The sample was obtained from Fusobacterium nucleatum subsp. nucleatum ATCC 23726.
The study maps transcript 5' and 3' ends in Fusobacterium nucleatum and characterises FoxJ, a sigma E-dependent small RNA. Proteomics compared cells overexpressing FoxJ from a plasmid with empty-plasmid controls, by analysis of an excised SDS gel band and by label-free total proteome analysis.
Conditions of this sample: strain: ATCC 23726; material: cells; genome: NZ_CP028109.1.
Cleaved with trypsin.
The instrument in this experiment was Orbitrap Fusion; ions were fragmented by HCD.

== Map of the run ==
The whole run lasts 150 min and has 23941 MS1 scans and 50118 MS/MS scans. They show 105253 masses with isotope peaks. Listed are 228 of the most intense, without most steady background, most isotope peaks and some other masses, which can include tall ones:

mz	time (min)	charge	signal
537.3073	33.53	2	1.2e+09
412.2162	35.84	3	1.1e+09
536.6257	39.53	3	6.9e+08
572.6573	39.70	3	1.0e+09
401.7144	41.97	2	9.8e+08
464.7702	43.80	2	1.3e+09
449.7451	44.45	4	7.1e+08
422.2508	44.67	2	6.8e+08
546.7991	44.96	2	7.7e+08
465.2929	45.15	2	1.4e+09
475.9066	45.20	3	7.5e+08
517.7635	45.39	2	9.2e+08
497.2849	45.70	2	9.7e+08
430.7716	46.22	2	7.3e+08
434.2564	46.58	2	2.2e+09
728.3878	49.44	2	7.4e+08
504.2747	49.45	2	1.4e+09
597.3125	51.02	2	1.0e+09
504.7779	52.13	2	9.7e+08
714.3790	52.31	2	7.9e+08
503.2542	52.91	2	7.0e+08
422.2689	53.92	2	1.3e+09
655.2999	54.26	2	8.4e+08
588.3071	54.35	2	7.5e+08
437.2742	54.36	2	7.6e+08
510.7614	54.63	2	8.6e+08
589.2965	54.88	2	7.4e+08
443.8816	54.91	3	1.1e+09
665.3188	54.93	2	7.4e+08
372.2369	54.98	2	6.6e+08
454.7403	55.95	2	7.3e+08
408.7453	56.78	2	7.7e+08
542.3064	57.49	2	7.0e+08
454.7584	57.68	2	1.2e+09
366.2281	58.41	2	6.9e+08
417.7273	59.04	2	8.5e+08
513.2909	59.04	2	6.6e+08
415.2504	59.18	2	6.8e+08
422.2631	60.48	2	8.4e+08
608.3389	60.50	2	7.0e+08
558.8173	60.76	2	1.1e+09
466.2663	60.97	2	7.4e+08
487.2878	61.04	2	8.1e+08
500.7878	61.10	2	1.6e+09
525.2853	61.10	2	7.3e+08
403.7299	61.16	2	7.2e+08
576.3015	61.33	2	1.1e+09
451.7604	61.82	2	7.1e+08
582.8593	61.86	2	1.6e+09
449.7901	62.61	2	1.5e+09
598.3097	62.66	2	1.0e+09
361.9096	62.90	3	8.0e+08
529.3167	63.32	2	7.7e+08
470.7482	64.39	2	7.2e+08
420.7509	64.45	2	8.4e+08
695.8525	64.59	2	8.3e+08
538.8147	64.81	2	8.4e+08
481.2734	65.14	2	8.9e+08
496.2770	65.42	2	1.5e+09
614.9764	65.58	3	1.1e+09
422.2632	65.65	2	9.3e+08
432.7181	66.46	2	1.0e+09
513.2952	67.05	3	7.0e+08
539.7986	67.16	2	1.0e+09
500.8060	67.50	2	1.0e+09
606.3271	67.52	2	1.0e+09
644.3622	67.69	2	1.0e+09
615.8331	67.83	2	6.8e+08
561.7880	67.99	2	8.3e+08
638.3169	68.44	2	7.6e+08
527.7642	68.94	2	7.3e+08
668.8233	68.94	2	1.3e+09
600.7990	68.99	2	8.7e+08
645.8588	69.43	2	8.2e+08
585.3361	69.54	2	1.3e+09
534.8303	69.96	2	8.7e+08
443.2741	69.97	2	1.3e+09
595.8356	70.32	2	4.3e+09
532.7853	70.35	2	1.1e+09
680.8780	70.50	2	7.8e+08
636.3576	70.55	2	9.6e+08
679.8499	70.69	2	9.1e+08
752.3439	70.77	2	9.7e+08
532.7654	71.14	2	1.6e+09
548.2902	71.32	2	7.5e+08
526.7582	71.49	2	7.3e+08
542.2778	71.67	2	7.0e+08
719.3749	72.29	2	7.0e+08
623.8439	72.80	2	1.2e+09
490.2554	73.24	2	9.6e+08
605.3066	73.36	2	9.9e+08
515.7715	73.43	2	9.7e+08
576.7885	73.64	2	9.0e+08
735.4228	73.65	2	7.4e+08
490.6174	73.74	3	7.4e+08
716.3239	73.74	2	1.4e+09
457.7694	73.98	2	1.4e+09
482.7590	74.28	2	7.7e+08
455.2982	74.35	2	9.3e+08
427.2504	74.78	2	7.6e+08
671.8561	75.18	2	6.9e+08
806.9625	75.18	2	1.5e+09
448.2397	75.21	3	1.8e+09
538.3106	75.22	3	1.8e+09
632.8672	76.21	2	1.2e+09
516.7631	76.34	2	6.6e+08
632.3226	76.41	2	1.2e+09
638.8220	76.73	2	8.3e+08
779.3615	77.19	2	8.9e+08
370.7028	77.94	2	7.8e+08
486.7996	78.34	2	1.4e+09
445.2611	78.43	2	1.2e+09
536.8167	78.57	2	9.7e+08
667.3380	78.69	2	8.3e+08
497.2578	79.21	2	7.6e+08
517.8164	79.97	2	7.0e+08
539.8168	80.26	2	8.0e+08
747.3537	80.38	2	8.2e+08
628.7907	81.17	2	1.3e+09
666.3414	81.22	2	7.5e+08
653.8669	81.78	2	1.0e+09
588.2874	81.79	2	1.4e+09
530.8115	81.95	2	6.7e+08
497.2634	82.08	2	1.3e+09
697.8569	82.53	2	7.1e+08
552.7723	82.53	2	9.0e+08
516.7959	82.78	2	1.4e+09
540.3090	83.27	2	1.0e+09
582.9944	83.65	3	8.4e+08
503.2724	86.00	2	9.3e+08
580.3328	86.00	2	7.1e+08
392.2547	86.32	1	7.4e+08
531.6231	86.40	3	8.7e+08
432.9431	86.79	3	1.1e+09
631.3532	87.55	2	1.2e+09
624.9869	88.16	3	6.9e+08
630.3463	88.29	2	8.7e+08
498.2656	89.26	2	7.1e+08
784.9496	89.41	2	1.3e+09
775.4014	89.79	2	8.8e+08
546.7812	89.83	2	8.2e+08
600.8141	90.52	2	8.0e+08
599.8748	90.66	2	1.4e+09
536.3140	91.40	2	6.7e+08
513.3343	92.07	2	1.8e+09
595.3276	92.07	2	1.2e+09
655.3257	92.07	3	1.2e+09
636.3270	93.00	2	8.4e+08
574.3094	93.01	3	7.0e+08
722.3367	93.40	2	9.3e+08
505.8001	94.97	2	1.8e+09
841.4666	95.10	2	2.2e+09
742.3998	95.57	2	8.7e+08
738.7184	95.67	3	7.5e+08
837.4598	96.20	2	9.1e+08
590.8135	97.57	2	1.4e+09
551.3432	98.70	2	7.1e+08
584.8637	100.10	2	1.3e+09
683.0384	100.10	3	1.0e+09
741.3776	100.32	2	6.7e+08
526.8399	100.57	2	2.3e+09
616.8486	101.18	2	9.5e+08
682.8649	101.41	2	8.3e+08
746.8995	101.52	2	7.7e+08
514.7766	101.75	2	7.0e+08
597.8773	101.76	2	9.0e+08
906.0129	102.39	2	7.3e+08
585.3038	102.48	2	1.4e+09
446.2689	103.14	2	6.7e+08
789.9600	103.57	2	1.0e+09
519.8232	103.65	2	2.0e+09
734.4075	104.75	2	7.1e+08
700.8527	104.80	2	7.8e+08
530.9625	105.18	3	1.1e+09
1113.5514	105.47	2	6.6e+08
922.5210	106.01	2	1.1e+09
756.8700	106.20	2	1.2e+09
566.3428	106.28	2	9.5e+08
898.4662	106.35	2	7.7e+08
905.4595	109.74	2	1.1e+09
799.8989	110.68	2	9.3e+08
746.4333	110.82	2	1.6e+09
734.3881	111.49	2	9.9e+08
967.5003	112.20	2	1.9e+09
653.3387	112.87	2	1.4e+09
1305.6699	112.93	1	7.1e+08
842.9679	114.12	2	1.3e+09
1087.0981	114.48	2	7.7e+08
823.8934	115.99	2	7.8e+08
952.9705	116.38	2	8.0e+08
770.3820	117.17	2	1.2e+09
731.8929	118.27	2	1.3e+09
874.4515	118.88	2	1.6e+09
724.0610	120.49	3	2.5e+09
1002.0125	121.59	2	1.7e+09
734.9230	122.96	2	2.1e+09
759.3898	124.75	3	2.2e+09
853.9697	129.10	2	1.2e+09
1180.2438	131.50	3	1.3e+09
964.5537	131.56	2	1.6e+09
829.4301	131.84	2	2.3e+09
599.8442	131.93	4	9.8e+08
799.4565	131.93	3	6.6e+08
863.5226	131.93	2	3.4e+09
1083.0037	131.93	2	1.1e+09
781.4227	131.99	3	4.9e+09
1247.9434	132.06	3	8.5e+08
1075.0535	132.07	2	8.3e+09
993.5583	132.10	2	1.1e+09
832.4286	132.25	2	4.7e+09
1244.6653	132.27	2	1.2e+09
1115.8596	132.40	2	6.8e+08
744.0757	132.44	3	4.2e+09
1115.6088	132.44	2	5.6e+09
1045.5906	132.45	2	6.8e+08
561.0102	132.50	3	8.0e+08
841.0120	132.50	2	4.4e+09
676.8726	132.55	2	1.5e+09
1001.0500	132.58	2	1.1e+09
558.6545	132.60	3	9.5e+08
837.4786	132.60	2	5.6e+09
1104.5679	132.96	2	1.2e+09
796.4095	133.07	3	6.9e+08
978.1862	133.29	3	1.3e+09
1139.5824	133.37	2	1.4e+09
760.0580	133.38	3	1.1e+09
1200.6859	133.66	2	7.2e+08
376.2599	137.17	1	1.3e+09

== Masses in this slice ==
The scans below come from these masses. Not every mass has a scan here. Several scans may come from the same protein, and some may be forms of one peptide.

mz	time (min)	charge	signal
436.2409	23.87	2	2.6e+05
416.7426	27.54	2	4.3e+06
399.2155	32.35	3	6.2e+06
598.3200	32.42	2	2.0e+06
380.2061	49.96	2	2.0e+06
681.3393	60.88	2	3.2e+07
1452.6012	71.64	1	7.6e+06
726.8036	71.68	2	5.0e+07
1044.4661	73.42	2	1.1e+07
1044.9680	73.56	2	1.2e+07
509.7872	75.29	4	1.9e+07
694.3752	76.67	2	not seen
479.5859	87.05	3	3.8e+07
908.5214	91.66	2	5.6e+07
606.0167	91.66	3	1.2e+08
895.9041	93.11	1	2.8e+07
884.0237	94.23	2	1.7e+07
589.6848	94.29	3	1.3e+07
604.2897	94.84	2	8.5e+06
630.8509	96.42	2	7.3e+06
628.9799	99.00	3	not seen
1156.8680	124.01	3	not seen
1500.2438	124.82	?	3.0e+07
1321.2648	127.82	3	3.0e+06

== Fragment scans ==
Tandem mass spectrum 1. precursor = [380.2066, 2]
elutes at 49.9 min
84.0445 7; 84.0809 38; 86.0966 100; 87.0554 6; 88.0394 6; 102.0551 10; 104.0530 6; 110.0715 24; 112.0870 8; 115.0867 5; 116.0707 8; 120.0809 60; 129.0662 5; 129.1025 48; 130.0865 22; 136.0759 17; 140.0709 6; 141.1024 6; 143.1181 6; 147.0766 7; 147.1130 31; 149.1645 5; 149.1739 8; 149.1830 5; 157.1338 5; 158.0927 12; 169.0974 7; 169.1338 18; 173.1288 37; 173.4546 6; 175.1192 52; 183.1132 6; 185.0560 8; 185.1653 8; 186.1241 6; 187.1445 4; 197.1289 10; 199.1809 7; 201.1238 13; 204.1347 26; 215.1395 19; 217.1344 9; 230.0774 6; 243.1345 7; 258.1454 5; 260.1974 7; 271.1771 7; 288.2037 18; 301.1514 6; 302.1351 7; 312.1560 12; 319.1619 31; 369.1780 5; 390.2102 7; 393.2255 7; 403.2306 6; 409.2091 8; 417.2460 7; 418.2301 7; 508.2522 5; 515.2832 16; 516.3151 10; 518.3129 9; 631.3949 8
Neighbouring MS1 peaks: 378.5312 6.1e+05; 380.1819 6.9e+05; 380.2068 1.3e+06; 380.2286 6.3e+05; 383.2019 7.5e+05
Sequence: FPPVN[+0.9840]GK
Probability correct: 0.99
Ion assignments:
immonium F 120.0809
y1-H2O 129.1025
immonium K-NH3 84.0809
y3 319.1619
y1 147.1130
y2 204.1347
y1-NH3 130.0865
y5 515.2832
internal PVN[+0.9840] 312.1560
a2 217.1344
internal PPVN[+0.9840] 409.2091
y3-NH3 302.1351
y4 418.2301
y3-H2O 301.1514
y2-H2O 186.1241
internal PVN[+0.9840]G 369.1780
y5^2 258.1454

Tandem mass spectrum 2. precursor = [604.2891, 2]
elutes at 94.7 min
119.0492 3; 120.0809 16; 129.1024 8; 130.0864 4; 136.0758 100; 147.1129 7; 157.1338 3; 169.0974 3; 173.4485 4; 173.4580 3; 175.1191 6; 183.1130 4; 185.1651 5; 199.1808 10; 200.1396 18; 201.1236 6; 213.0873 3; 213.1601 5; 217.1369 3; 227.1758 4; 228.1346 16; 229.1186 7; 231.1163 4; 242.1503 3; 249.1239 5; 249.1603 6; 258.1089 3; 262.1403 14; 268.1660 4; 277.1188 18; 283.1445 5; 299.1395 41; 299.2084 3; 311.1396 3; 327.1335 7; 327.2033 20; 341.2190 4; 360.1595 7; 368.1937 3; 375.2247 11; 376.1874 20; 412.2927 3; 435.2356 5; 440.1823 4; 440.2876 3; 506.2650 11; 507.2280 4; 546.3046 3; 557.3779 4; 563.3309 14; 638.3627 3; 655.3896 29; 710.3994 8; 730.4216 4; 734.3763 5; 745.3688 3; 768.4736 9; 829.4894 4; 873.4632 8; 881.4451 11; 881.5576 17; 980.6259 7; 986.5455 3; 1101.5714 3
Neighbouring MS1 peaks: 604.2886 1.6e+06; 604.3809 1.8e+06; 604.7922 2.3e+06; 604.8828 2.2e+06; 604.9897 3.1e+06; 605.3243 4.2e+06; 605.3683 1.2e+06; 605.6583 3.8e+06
Sequence: YYFEVMIDK
Probability correct: 0.99
Ion assignments:
immonium Y 136.0758
a2 299.1395
internal FEV 376.1874
immonium F 120.0809
y2 262.1403
y7 881.4451
y4 506.2650
y3 375.2247
y1-H2O 129.1024
y1 147.1129
internal EVM 360.1595
b2 327.1335
y6 734.3763
internal FEVM 507.2280
y1-NH3 130.0864
internal YFE 440.1823
Further peaks fit a co-eluting peptide: ILQEVEDIYFPYRK [z=3] - b2 227.1758, y4 563.3309, y5 710.3994, y6 873.4632, y7 986.5455, y8 1101.5714

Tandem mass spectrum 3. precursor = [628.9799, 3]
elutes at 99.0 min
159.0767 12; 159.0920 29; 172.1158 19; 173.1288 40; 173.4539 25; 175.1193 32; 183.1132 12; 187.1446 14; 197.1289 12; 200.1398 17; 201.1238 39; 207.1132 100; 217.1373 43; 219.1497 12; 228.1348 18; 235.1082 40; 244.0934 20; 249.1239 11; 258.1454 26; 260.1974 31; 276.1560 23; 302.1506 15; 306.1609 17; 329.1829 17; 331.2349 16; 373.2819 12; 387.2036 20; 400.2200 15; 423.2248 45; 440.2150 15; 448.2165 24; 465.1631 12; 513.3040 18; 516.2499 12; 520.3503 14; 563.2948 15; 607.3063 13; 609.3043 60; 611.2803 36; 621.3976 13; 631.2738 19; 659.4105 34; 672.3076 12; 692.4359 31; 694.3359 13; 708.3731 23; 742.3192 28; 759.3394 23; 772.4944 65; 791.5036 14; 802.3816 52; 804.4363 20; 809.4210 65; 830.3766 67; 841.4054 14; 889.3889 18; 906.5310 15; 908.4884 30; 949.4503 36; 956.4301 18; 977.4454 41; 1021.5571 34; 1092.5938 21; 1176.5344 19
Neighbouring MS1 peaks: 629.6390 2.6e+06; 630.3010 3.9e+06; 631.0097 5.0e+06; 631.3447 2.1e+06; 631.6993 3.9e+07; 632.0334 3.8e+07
Sequence: GTSNRENAFVTVWFEK
Probability correct: 0.99
Ion assignments:
b8 830.3766
y6 809.4210
y4 609.3043
a8 802.3816
y3 423.2248
b9 977.4454
a9 949.4503
y7 908.4884
immonium W 159.0920
b7-NH3 742.3192
y2-H2O 258.1454
b7 759.3394
y2 276.1560
y5 708.3731
internal TVW 387.2036
b2 159.0767
b5 516.2499

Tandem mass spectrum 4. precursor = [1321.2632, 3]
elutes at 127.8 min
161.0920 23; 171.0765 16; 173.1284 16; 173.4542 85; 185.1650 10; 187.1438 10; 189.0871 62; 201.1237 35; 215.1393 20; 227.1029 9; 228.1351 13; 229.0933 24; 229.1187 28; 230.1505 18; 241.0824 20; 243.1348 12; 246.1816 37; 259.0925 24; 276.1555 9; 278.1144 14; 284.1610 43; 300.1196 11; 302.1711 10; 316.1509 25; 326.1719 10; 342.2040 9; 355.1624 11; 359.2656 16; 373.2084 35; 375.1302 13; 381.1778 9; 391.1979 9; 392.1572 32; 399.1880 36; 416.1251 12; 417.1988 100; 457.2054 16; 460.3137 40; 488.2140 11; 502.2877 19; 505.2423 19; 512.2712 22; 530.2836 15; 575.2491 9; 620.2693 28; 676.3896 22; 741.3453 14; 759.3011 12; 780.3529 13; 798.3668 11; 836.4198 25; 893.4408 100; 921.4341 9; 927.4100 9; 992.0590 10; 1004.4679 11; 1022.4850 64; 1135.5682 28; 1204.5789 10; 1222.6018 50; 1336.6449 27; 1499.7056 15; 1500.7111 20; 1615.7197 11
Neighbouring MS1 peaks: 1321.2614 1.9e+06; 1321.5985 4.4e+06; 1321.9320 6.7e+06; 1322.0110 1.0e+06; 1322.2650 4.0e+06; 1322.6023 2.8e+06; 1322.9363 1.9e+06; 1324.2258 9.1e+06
Sequence: TSIDINNYIEEFTKYEEEEDYNSLEGC[+57.0215]SETIVK
Probability correct: 0.99
Ion assignments:
y8 893.4408
b4 417.1988
y9 1022.4850
b2 189.0871
y11 1222.6018
b3-H2O 284.1610
y4 460.3137
y2 246.1816
b4-H2O 399.1880
internal SI 201.1237
internal NNY 392.1572
y10 1135.5682
internal ID 229.1187
y12 1336.6449
internal SID 316.1509
y7 836.4198
internal NN 229.0933
internal EE 259.0925
a2 161.0920
y6 676.3896
b5-H2O 512.2712
internal EE-H2O 241.0824
y13 iso1 1500.7111
internal TI 215.1393
internal INNY 505.2423
a5 502.2877
internal TK 230.1505
internal DINN 457.2054
y3 359.2656
b2-H2O 171.0765
internal SI-CO 173.1284
b5 530.2836
y13 1499.7056
b7-NH3 741.3453
internal NY 278.1144
internal IN 228.1351
internal IE 243.1348
y9-H2O 1004.4679
b3 302.1711
internal TI-CO 187.1438
y11-H2O 1204.5789
b8 921.4341
internal NYI 391.1979
internal IDI 342.2040

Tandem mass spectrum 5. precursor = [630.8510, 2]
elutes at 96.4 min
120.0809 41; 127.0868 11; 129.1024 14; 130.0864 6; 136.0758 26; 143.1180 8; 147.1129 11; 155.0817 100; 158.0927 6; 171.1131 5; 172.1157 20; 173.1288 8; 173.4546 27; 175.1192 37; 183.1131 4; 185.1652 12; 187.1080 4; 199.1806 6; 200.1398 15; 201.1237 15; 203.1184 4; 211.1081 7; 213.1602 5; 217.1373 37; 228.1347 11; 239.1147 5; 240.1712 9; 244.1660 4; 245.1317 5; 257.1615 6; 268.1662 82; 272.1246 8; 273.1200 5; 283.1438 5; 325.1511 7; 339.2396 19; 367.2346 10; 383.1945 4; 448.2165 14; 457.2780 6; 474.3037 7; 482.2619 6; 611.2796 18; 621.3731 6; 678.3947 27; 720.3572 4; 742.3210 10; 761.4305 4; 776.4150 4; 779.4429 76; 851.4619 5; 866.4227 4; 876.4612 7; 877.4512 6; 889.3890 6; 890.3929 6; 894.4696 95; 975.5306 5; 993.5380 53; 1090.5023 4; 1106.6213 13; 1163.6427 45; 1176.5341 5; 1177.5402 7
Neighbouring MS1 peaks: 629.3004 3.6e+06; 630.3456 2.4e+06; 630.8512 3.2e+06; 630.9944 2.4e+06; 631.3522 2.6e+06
Sequence: PGLVDTGFSLVR
Probability correct: 0.99
Ion assignments:
b2 155.0817
y8 894.4696
b3 268.1662
y7 779.4429
y9 993.5380
y11 1163.6427
immonium F 120.0809
y1 175.1192
y6 678.3947
a4 339.2396
internal SL 201.1237
y10 1106.6213
internal LV-CO 185.1652
a2 127.0868
b4 367.2346
a3 240.1712
internal SL-CO 173.1288
internal GL-CO 143.1180
y8-H2O 876.4612
y4 474.3037
y8-NH3 877.4512
b5 482.2619
y5 621.3731
y2-NH3 257.1615
y4-NH3 457.2780
y1-NH3 158.0927
internal LV 213.1602
y9-H2O 975.5306
internal GL 171.1131
y7-H2O 761.4305
internal SL-H2O 183.1131

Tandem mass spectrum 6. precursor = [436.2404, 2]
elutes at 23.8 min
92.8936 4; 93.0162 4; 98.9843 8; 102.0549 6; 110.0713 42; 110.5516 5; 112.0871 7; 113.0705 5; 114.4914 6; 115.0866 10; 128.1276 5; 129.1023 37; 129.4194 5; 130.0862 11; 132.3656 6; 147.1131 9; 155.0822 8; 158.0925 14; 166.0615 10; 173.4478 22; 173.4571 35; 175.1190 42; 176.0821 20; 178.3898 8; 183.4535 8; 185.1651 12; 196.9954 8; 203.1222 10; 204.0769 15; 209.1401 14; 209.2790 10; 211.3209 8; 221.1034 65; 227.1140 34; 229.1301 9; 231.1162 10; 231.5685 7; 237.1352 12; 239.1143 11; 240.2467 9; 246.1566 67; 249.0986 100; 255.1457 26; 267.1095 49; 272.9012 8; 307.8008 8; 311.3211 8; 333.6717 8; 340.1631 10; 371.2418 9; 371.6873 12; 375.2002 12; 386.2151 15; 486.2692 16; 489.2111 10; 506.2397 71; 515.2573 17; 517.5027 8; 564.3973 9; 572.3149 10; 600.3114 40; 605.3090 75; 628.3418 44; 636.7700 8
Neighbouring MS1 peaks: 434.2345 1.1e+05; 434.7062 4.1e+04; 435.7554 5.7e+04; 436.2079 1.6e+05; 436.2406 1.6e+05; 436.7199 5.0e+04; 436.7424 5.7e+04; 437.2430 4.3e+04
Sequence: SRLENPR
Probability correct: 0.99
Ion assignments:
y5 628.3418
y1 175.1190
b5 600.3114
b2-NH3 227.1140
y2-NH3 255.1457
y4 515.2573
b4 486.2692
y3 386.2151
y1-NH3 158.0925
a5 572.3149
immonium R-NH3 112.0871
immonium E 102.0549

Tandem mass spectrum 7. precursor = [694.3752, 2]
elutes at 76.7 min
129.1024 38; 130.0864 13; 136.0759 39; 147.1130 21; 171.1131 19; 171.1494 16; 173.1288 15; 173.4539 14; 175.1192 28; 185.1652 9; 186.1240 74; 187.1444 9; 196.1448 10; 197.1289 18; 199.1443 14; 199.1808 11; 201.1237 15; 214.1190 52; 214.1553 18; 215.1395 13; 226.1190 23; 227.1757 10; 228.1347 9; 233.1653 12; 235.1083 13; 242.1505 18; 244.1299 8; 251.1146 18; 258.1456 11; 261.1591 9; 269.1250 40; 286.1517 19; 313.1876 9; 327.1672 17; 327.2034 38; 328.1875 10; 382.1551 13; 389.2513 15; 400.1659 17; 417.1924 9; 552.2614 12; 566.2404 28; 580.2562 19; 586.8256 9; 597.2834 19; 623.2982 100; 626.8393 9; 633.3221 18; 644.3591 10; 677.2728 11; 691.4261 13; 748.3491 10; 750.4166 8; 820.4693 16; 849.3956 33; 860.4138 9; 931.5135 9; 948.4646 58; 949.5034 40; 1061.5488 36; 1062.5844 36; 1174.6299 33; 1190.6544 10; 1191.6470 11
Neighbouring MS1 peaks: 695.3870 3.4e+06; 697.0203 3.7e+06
Sequence: NVLIVTDEDTIR
Probability correct: 0.99
Ion assignments:
a2 186.1240
y8 948.4646
b2 214.1190
b3 327.2034
y9 1061.5488
y10 1174.6299
y7 849.3956
y1 175.1192
y5 633.3221
y3 389.2513
y6 748.3491
Further peaks fit a co-eluting peptide: TPQIEEFIQKR [z=2] - b3 327.1672, y5 691.4261, y6 820.4693, y9 1190.6544

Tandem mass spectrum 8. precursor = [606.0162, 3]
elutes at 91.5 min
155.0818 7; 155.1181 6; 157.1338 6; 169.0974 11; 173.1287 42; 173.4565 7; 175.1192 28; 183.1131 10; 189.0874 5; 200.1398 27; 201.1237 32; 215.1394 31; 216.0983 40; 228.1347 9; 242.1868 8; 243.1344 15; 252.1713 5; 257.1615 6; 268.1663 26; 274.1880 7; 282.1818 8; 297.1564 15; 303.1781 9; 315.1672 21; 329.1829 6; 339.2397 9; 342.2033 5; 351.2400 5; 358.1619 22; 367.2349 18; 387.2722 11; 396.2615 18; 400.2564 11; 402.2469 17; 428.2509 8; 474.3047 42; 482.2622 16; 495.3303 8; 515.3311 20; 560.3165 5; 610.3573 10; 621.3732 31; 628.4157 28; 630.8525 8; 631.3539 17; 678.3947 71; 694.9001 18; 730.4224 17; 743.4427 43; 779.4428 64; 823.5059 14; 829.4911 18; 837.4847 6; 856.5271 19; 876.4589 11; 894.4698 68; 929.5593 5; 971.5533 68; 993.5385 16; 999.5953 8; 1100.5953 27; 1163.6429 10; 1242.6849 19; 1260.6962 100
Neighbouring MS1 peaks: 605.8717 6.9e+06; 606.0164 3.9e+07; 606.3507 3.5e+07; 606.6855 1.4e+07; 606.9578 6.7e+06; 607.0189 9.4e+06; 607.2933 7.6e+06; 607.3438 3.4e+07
Relative to scan 5, the neutral mass is about 555.34 Da heavier. The peaks in common include that scan's y1, y4, y5, y6, y7, y8, y9 and y11. Shifted by that mass: that scan's b3 to 823.5059 (b8 here).
Sequence: VTNIKPGLVDTGFSLVR
Probability correct: 0.99
Ion assignments:
y12 1260.6962
y6 678.3947
y8 894.4698
y7 779.4428
a2 173.1287
y4 474.3047
internal TN 216.0983
b2 201.1237
y5 621.3732
y1 175.1192
internal NI-CO 200.1398
internal PGL 268.1663
b3 315.1672
y12-H2O 1242.6849
internal PGLV 367.2349
y13^2 694.9001
internal IKPG 396.2615
y9 993.5385
internal PGLVD 482.2622
b3-H2O 297.1564
b8 823.5059
y3 387.2722
a4 400.2564
y8-H2O 876.4589
b2-H2O 183.1131
y11 1163.6429
internal IKP 339.2397
internal NI 228.1347
b4 428.2509
y12^2 630.8525
internal IK 242.1868
internal PG 155.0818
y2 274.1880
y2-NH3 257.1615
internal TNI 329.1829

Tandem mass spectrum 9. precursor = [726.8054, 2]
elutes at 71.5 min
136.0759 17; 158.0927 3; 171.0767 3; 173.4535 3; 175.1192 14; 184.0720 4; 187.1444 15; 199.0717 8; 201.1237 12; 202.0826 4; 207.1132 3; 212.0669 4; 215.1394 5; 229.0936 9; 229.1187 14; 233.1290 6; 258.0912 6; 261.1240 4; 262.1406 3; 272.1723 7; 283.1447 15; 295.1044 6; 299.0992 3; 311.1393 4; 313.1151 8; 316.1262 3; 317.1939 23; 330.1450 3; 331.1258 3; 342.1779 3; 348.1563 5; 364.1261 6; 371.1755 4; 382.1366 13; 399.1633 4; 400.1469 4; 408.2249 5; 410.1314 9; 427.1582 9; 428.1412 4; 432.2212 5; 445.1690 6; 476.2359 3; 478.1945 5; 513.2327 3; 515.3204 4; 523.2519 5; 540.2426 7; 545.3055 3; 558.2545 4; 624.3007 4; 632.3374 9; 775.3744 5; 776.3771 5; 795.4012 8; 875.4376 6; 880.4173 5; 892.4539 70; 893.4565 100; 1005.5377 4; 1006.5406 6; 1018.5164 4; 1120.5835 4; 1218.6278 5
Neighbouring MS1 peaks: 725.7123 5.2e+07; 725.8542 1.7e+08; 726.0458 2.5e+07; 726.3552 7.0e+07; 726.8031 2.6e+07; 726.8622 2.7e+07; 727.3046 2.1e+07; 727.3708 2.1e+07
Sequence: FYEYNMEDVDK
Probability correct: 0.90
Ion assignments:
immonium Y 136.0759
a2 283.1447
b2 311.1393
y2 262.1406
y4 476.2359
Further peaks fit a co-eluting peptide: ESNNLPYSLDAAR [z=2] - y1 175.1192, y3 317.1939, b3 331.1258, y4 432.2212, b4 445.1690, y5 545.3055, b5 558.2545, y6 632.3374, y7 795.4012, y8 892.4539, y9 1005.5377

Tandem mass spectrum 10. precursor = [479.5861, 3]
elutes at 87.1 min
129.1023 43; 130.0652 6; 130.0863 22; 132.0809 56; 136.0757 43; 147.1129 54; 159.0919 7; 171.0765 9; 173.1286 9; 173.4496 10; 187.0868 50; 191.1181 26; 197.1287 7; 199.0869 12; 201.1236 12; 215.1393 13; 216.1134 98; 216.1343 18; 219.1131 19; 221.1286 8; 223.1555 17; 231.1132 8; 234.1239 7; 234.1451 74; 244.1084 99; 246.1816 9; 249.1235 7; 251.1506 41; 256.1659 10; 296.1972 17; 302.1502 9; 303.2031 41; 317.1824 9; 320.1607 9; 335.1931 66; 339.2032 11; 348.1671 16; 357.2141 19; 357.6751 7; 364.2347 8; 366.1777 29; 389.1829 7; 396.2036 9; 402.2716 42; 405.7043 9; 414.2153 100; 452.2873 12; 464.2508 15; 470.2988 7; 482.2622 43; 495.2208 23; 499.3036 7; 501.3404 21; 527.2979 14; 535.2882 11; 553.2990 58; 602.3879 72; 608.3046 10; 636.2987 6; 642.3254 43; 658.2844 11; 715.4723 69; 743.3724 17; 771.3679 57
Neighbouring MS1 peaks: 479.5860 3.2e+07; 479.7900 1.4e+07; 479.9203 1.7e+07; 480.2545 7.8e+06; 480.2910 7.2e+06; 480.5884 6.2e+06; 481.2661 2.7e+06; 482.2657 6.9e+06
Sequence: YLHLDEIAFTSK
Probability correct: 0.99
Ion assignments:
b3 414.2153
y2 234.1451
y3 335.1931
y5 553.2990
b6 771.3679
y1 147.1129
immonium Y 136.0757
b5 642.3254
y1-H2O 129.1023
y4 482.2622
internal HLD 366.1777
internal HLDE 495.2208
y1-NH3 130.0863
y2-H2O 216.1343
a6 743.3724
y4-H2O 464.2508
b4 527.2979
y5-H2O 535.2882
y3-H2O 317.1824
internal AFT 320.1607
b3-H2O 396.2036
internal AFT-H2O 302.1502
internal LHL 364.2347
a4 499.3036
Further peaks fit a co-eluting peptide: GWITVVGVK [z=2] - b2 244.1084, y2 246.1816, y3 303.2031, y4 402.2716, y5 501.3404, y6 602.3879, y7 715.4723

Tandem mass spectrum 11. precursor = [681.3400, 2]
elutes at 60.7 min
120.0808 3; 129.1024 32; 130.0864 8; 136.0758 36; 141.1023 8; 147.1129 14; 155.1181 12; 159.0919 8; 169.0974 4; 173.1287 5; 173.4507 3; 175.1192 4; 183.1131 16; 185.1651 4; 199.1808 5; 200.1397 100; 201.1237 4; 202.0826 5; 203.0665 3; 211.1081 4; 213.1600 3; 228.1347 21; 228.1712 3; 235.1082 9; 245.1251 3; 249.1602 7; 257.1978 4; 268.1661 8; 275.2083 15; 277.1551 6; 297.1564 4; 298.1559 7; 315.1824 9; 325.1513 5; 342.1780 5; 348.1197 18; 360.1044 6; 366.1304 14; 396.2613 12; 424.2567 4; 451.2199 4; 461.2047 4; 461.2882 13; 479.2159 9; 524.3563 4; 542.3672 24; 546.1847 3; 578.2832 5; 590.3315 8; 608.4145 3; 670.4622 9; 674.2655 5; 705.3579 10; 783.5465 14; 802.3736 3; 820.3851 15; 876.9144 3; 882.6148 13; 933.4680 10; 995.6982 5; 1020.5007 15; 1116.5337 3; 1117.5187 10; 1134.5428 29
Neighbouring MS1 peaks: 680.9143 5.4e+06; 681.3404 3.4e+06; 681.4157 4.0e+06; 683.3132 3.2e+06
Sequence: NINSLDDEWKK
Probability correct: 0.99
Ion assignments:
a2 200.1397
y1-H2O 129.1024
y9 1134.5428
b2 228.1347
internal SL-H2O 183.1131
y2 275.2083
y8 1020.5007
y6 820.3851
y1 147.1129
y3 461.2882
y5 705.3579
y9-NH3 1117.5187
y7 933.4680
internal WK 315.1824
immonium W 159.0919
y1-NH3 130.0864
y4 590.3315
internal DDE 360.1044
b3-NH3 325.1513
internal NS 202.0826
internal SL-CO 173.1287
b3 342.1780
internal SL 201.1237
y2-H2O 257.1978
b2-NH3 211.1081
y9-H2O 1116.5337
internal DDEW 546.1847
y6-H2O 802.3736

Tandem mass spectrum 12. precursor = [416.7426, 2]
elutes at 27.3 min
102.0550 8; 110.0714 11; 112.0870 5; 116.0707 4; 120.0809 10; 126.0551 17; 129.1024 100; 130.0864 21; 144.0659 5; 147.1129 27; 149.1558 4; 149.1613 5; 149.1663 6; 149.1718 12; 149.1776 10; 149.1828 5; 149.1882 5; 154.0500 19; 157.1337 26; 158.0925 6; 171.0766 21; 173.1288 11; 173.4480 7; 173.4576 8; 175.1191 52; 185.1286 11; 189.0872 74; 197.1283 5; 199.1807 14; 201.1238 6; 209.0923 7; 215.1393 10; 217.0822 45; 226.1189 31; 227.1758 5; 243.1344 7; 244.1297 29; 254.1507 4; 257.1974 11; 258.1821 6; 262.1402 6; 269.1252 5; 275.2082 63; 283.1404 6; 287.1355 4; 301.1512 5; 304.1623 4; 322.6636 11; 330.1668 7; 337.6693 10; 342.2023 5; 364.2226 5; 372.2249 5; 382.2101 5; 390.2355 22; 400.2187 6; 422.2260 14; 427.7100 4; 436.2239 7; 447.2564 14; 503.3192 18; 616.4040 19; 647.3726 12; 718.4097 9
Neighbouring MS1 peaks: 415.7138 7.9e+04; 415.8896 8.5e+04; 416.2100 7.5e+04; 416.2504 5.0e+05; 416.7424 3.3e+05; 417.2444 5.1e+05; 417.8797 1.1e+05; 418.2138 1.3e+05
Sequence: SELIDKK
Probability correct: 0.99
Ion assignments:
y1-H2O 129.1024
a2 189.0872
y2 275.2082
b2 217.0822
y1 147.1129
y3 390.2355
y1-NH3 130.0864
y5 616.4040
y4 503.3192
y2-H2O 257.1974
immonium E 102.0550
b3 330.1668
y2-NH3 258.1821
internal LID 342.2023
y6-H2O^2 364.2226
y3-H2O 372.2249

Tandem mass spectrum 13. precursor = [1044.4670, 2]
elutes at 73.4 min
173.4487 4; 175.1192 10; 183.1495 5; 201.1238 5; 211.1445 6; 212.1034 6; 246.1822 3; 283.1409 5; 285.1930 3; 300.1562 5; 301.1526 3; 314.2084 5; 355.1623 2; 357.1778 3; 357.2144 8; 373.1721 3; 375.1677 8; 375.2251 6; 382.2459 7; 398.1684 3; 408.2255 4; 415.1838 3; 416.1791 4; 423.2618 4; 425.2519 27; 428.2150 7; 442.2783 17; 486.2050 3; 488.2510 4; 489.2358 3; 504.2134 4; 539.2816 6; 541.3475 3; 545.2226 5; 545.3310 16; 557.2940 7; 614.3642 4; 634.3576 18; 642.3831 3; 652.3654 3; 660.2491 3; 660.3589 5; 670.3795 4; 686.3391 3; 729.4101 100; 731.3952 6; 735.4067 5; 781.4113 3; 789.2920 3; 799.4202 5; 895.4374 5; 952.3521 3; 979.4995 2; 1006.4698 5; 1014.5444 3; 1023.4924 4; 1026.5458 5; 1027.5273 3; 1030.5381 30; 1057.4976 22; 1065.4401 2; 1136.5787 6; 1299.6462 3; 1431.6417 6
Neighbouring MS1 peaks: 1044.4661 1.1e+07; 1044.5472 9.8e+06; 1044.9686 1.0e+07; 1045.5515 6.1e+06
Sequence: N[+0.9840]GKDEDEYIQC[+57.0215]TPNYLK
Probability correct: 0.98
Ion assignments:
y5 634.3576
y9 1136.5787
y7 895.4374
b5 545.2226
y8-NH3 1006.4698
b3-H2O 283.1409
y6 735.4067
b4 416.1791
y8 1023.4924
y3 423.2618
y10 1299.6462
b7 789.2920
b8 952.3521
b6 660.2491
b3 301.1526
b4-H2O 398.1684
b9 1065.4401

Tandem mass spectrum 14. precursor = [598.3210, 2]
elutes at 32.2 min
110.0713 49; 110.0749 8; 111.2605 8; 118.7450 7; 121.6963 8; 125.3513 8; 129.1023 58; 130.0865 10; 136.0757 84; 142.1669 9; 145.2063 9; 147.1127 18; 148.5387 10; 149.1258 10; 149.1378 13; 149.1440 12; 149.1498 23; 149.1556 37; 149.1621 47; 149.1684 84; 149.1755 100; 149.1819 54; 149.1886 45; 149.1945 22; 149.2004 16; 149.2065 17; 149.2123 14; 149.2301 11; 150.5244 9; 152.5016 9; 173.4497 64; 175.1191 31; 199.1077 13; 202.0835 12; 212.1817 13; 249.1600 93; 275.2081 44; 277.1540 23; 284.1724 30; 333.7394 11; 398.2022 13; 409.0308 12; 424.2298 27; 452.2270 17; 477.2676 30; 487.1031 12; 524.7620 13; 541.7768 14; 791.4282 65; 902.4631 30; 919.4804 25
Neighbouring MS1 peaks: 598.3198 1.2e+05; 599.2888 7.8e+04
Sequence: LYQTNVSDKK
Probability correct: 0.99
Ion assignments:
a2 249.1600
immonium Y 136.0757
y7 791.4282
y1-H2O 129.1023
y2 275.2081
y4 477.2676
y8-NH3 902.4631
y8 919.4804
b2 277.1540
y1 147.1127
y9^2 541.7768
y1-NH3 130.0865

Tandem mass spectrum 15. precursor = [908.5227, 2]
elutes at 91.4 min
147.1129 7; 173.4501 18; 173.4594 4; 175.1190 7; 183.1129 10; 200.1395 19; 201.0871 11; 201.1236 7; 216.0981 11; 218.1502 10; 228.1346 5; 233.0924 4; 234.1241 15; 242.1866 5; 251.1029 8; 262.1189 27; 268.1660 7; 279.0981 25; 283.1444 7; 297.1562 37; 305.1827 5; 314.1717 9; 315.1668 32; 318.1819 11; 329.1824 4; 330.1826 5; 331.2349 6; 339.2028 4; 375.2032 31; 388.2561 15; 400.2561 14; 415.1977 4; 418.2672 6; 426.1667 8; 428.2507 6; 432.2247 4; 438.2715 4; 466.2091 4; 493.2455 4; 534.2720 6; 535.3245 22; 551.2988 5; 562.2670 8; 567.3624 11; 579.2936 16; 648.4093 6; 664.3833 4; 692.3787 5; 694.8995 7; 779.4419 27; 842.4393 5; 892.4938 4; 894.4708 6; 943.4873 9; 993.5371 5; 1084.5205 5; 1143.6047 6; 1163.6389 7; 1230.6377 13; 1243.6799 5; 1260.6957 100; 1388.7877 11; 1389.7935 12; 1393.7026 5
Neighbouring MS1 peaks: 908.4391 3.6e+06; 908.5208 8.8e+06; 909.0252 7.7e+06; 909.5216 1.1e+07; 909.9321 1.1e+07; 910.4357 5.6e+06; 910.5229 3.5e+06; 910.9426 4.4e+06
The same neutral mass as scan 8, at another charge and at about the same time. The peaks in common include that scan's b4, y1, y7, y8, y9, y11, y12 and y13^2.
Sequence: VTNIKPGLVDTGFSLVR
Probability correct: 0.99
Ion assignments:
y12 1260.6957
b3-H2O 297.1562
b3 315.1668
y7 779.4419
a4 400.2561
y13 iso1 1389.7935
y13 1388.7877
b2-H2O 183.1129
y1 175.1190
y11 1163.6389
b2 201.1236
internal PGL 268.1660
y13^2 694.8995
y8 894.4708
b4 428.2507
y12-NH3 1243.6799
y9 993.5371
internal TNI 329.1824

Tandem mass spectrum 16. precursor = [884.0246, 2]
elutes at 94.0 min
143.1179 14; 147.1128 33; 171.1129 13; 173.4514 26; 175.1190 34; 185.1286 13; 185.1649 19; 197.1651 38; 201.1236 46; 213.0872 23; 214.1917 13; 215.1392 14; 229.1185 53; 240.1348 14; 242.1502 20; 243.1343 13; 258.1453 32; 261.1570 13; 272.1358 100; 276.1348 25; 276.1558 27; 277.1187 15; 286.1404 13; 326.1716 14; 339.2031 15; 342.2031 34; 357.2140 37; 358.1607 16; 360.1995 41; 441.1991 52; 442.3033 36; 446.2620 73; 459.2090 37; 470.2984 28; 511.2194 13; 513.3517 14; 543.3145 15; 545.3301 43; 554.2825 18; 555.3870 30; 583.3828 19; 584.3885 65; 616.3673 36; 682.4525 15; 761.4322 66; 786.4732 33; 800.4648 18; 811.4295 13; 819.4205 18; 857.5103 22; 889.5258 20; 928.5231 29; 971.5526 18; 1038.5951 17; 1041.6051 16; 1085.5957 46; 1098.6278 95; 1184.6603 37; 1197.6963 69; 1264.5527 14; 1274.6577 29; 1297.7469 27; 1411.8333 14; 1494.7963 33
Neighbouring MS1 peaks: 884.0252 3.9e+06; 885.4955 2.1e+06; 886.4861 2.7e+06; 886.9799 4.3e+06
Sequence: KIDILVNNAGLAVGLEK
Probability correct: 0.99
Ion assignments:
y4 446.2620
y11 1085.5957
y5 545.3301
b3 357.2140
y12 1184.6603
a4 442.3033
y6 616.3673
internal IDI 342.2031
y8 786.4732
y1 147.1128
y2-H2O 258.1453
a5 555.3870
b4 470.2984
y2 276.1558
y13 1297.7469
y9 857.5103
internal AGL 242.1502
b5 583.3828
y10 971.5526
b10 1038.5951
b6 682.4525
b3-H2O 339.2031
a2 214.1917

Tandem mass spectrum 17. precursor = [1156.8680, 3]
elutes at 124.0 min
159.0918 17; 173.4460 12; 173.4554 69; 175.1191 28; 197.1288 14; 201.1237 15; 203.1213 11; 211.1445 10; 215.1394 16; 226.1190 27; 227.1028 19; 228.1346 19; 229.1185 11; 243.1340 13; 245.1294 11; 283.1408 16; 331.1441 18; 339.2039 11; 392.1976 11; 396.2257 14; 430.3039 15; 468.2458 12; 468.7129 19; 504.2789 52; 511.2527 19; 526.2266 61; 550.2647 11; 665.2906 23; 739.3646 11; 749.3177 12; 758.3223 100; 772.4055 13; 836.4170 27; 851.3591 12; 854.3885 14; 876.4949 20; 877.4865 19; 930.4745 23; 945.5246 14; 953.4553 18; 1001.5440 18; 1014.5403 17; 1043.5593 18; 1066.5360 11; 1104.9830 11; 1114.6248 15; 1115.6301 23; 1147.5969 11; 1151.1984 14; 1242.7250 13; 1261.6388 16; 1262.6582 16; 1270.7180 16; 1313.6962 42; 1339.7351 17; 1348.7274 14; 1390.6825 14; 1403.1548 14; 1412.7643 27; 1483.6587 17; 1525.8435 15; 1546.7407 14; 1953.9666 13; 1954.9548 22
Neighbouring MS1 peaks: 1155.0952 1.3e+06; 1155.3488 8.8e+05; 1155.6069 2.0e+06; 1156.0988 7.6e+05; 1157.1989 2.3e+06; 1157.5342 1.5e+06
Sequence: YRTEDRDDTFTDWYTIENSINTLDSLER
Probability correct: 0.90
Ion assignments:
b12^2 758.3223
b8^2 526.2266
y4 504.2789
y1 175.1191
b5 665.2906
y16 iso1 1954.9548
b7^2 468.7129
immonium W 159.0918
y11 1261.6388
parent-NH3^3 1151.1984
y12 1390.6825
y16 1953.9666
b12-H2O^2 749.3177
b13^2 851.3591
y10 1147.5969
b4 550.2647

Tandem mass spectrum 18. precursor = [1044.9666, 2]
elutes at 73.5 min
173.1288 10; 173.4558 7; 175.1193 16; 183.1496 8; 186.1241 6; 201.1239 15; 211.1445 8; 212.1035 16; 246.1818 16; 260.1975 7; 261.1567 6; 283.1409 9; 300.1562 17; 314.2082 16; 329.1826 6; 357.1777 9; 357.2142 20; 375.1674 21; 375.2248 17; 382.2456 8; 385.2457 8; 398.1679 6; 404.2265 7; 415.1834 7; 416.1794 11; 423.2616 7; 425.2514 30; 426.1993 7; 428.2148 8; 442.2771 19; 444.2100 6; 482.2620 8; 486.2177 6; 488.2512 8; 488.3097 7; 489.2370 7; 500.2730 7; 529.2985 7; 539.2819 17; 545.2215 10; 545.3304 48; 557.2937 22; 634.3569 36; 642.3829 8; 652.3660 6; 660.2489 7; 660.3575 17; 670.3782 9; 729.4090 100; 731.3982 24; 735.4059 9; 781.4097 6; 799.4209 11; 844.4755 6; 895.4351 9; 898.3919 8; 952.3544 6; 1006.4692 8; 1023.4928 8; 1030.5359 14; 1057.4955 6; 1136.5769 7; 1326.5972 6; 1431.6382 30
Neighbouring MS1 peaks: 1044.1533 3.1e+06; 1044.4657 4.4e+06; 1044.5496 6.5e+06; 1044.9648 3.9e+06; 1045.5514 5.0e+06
Sequence: N[+0.9840]GKDEDEYIQC[+57.0215]TPNYLK isolated at M+1
Probability correct: 0.90
Ion assignments:
y5 634.3569
b4 416.1794
b5 545.2215
b3-H2O 283.1409
y6 735.4059
y7 895.4351
y8 1023.4928
y8-NH3 1006.4692
y9 1136.5769
y3 423.2616
y2 260.1975
b6 660.2489
b4-H2O 398.1679
b8 952.3544

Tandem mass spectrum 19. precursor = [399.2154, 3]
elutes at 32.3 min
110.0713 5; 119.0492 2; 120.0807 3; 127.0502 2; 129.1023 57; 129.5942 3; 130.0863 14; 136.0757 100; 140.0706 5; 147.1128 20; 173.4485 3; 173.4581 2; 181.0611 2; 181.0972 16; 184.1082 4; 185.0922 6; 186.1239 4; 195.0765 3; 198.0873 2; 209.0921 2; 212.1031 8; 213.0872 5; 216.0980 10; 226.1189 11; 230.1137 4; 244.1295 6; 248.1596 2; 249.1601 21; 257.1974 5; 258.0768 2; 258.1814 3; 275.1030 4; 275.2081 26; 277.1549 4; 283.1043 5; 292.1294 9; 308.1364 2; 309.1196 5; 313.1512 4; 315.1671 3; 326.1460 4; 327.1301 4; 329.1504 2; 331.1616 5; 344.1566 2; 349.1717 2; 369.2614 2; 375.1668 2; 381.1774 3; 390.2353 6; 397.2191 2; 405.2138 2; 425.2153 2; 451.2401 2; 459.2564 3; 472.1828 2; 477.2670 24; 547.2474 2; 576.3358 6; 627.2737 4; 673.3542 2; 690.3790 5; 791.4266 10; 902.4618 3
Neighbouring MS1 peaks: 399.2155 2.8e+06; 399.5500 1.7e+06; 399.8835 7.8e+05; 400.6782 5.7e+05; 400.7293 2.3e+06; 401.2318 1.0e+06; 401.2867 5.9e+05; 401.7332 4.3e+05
The same neutral mass as scan 14, at another charge and at about the same time. Recurring here: scan 14's b2, y1, y2, y4 and y7.
Sequence: LYQTNVSDKK
Probability correct: 0.99
Ion assignments:
immonium Y 136.0757
y1-H2O 129.1023
y2 275.2081
y4 477.2670
a2 249.1601
y1 147.1128
y1-NH3 130.0863
y7 791.4266
internal TN 216.0980
internal YQ 292.1294
internal QT-H2O 212.1031
y5 576.3358
y3 390.2353
internal DK 244.1295
y6 690.3790
internal SDK 331.1616
y2-H2O 257.1974
internal QT 230.1137
internal SDK-H2O 313.1512
internal QTN-H2O 326.1460
b2 277.1549
y2-NH3 258.1814
internal TNV 315.1671
y4-H2O 459.2564
y2-NH3^2 129.5942
y8-NH3 902.4618
y6-NH3 673.3542
b3 405.2138
internal TN-H2O 198.0873
y8-H2O^2 451.2401
internal QTN 344.1566

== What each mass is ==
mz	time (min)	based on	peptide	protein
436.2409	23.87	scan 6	SRLENPR	corA
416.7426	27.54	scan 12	SELIDKK	sdh2
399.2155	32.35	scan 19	LYQTNVSDKK	Uncharacterized protein (D5RA25)
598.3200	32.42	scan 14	LYQTNVSDKK	Uncharacterized protein (D5RA25)
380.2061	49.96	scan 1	FPPVN[+0.9840]GK	Uncharacterized protein (D5RA25)
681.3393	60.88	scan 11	NINSLDDEWKK	sdh2
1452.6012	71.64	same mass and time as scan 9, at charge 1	FYEYNMEDVDK	sdh2
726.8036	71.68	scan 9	FYEYNMEDVDK	sdh2
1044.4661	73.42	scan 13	N[+0.9840]GKDEDEYIQC[+57.0215]TPNYLK	Uncharacterized protein (D5RA25)
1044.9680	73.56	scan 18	N[+0.9840]GKDEDEYIQC[+57.0215]TPNYLK isolated at M+1	Uncharacterized protein (D5RA25)
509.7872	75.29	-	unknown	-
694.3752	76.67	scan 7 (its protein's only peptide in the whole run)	NVLIVTDEDTIR	phosphoglycerate mutase (2,3-diphosphoglycerate-dependent) (D5RBL1) (rests on one peptide)
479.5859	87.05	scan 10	YLHLDEIAFTSK	Uncharacterized protein (D5RA25)
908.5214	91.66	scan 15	VTNIKPGLVDTGFSLVR	sdh2
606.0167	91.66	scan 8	VTNIKPGLVDTGFSLVR	sdh2
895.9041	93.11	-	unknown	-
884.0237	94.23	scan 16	KIDILVNNAGLAVGLEK	sdh2
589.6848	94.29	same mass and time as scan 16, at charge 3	KIDILVNNAGLAVGLEK	sdh2
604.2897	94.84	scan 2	YYFEVMIDK	Uncharacterized protein (D5RA25)
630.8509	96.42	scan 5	PGLVDTGFSLVR	sdh2
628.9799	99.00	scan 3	GTSNRENAFVTVWFEK	Uncharacterized protein (D5RA25)
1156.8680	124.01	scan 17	YRTEDRDDTFTDWYTIENSINTLDSLER	Uncharacterized protein (D5RA25)
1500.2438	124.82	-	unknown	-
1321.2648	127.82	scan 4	TSIDINNYIEEFTKYEEEEDYNSLEGC[+57.0215]SETIVK	Uncharacterized protein (D5RA25)

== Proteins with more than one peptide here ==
- Scans 1, 2, 3, 4, 10, 13, 14, 17, 18 and 19: 8 peptides of Uncharacterized protein (HMPREF0397_0060, D5RA25). These scans cover residues 16-48, 57-75, 137-197, 210-218 and 220-229 of its 256 residues.
- Scans 5, 8, 9, 11, 12, 15 and 16: 6 peptides of Oxidoreductase, short chain dehydrogenase/reductase family protein (sdh2, D5RB91). These scans cover residues 76-113, 176-182 and 185-201 of its 260 residues.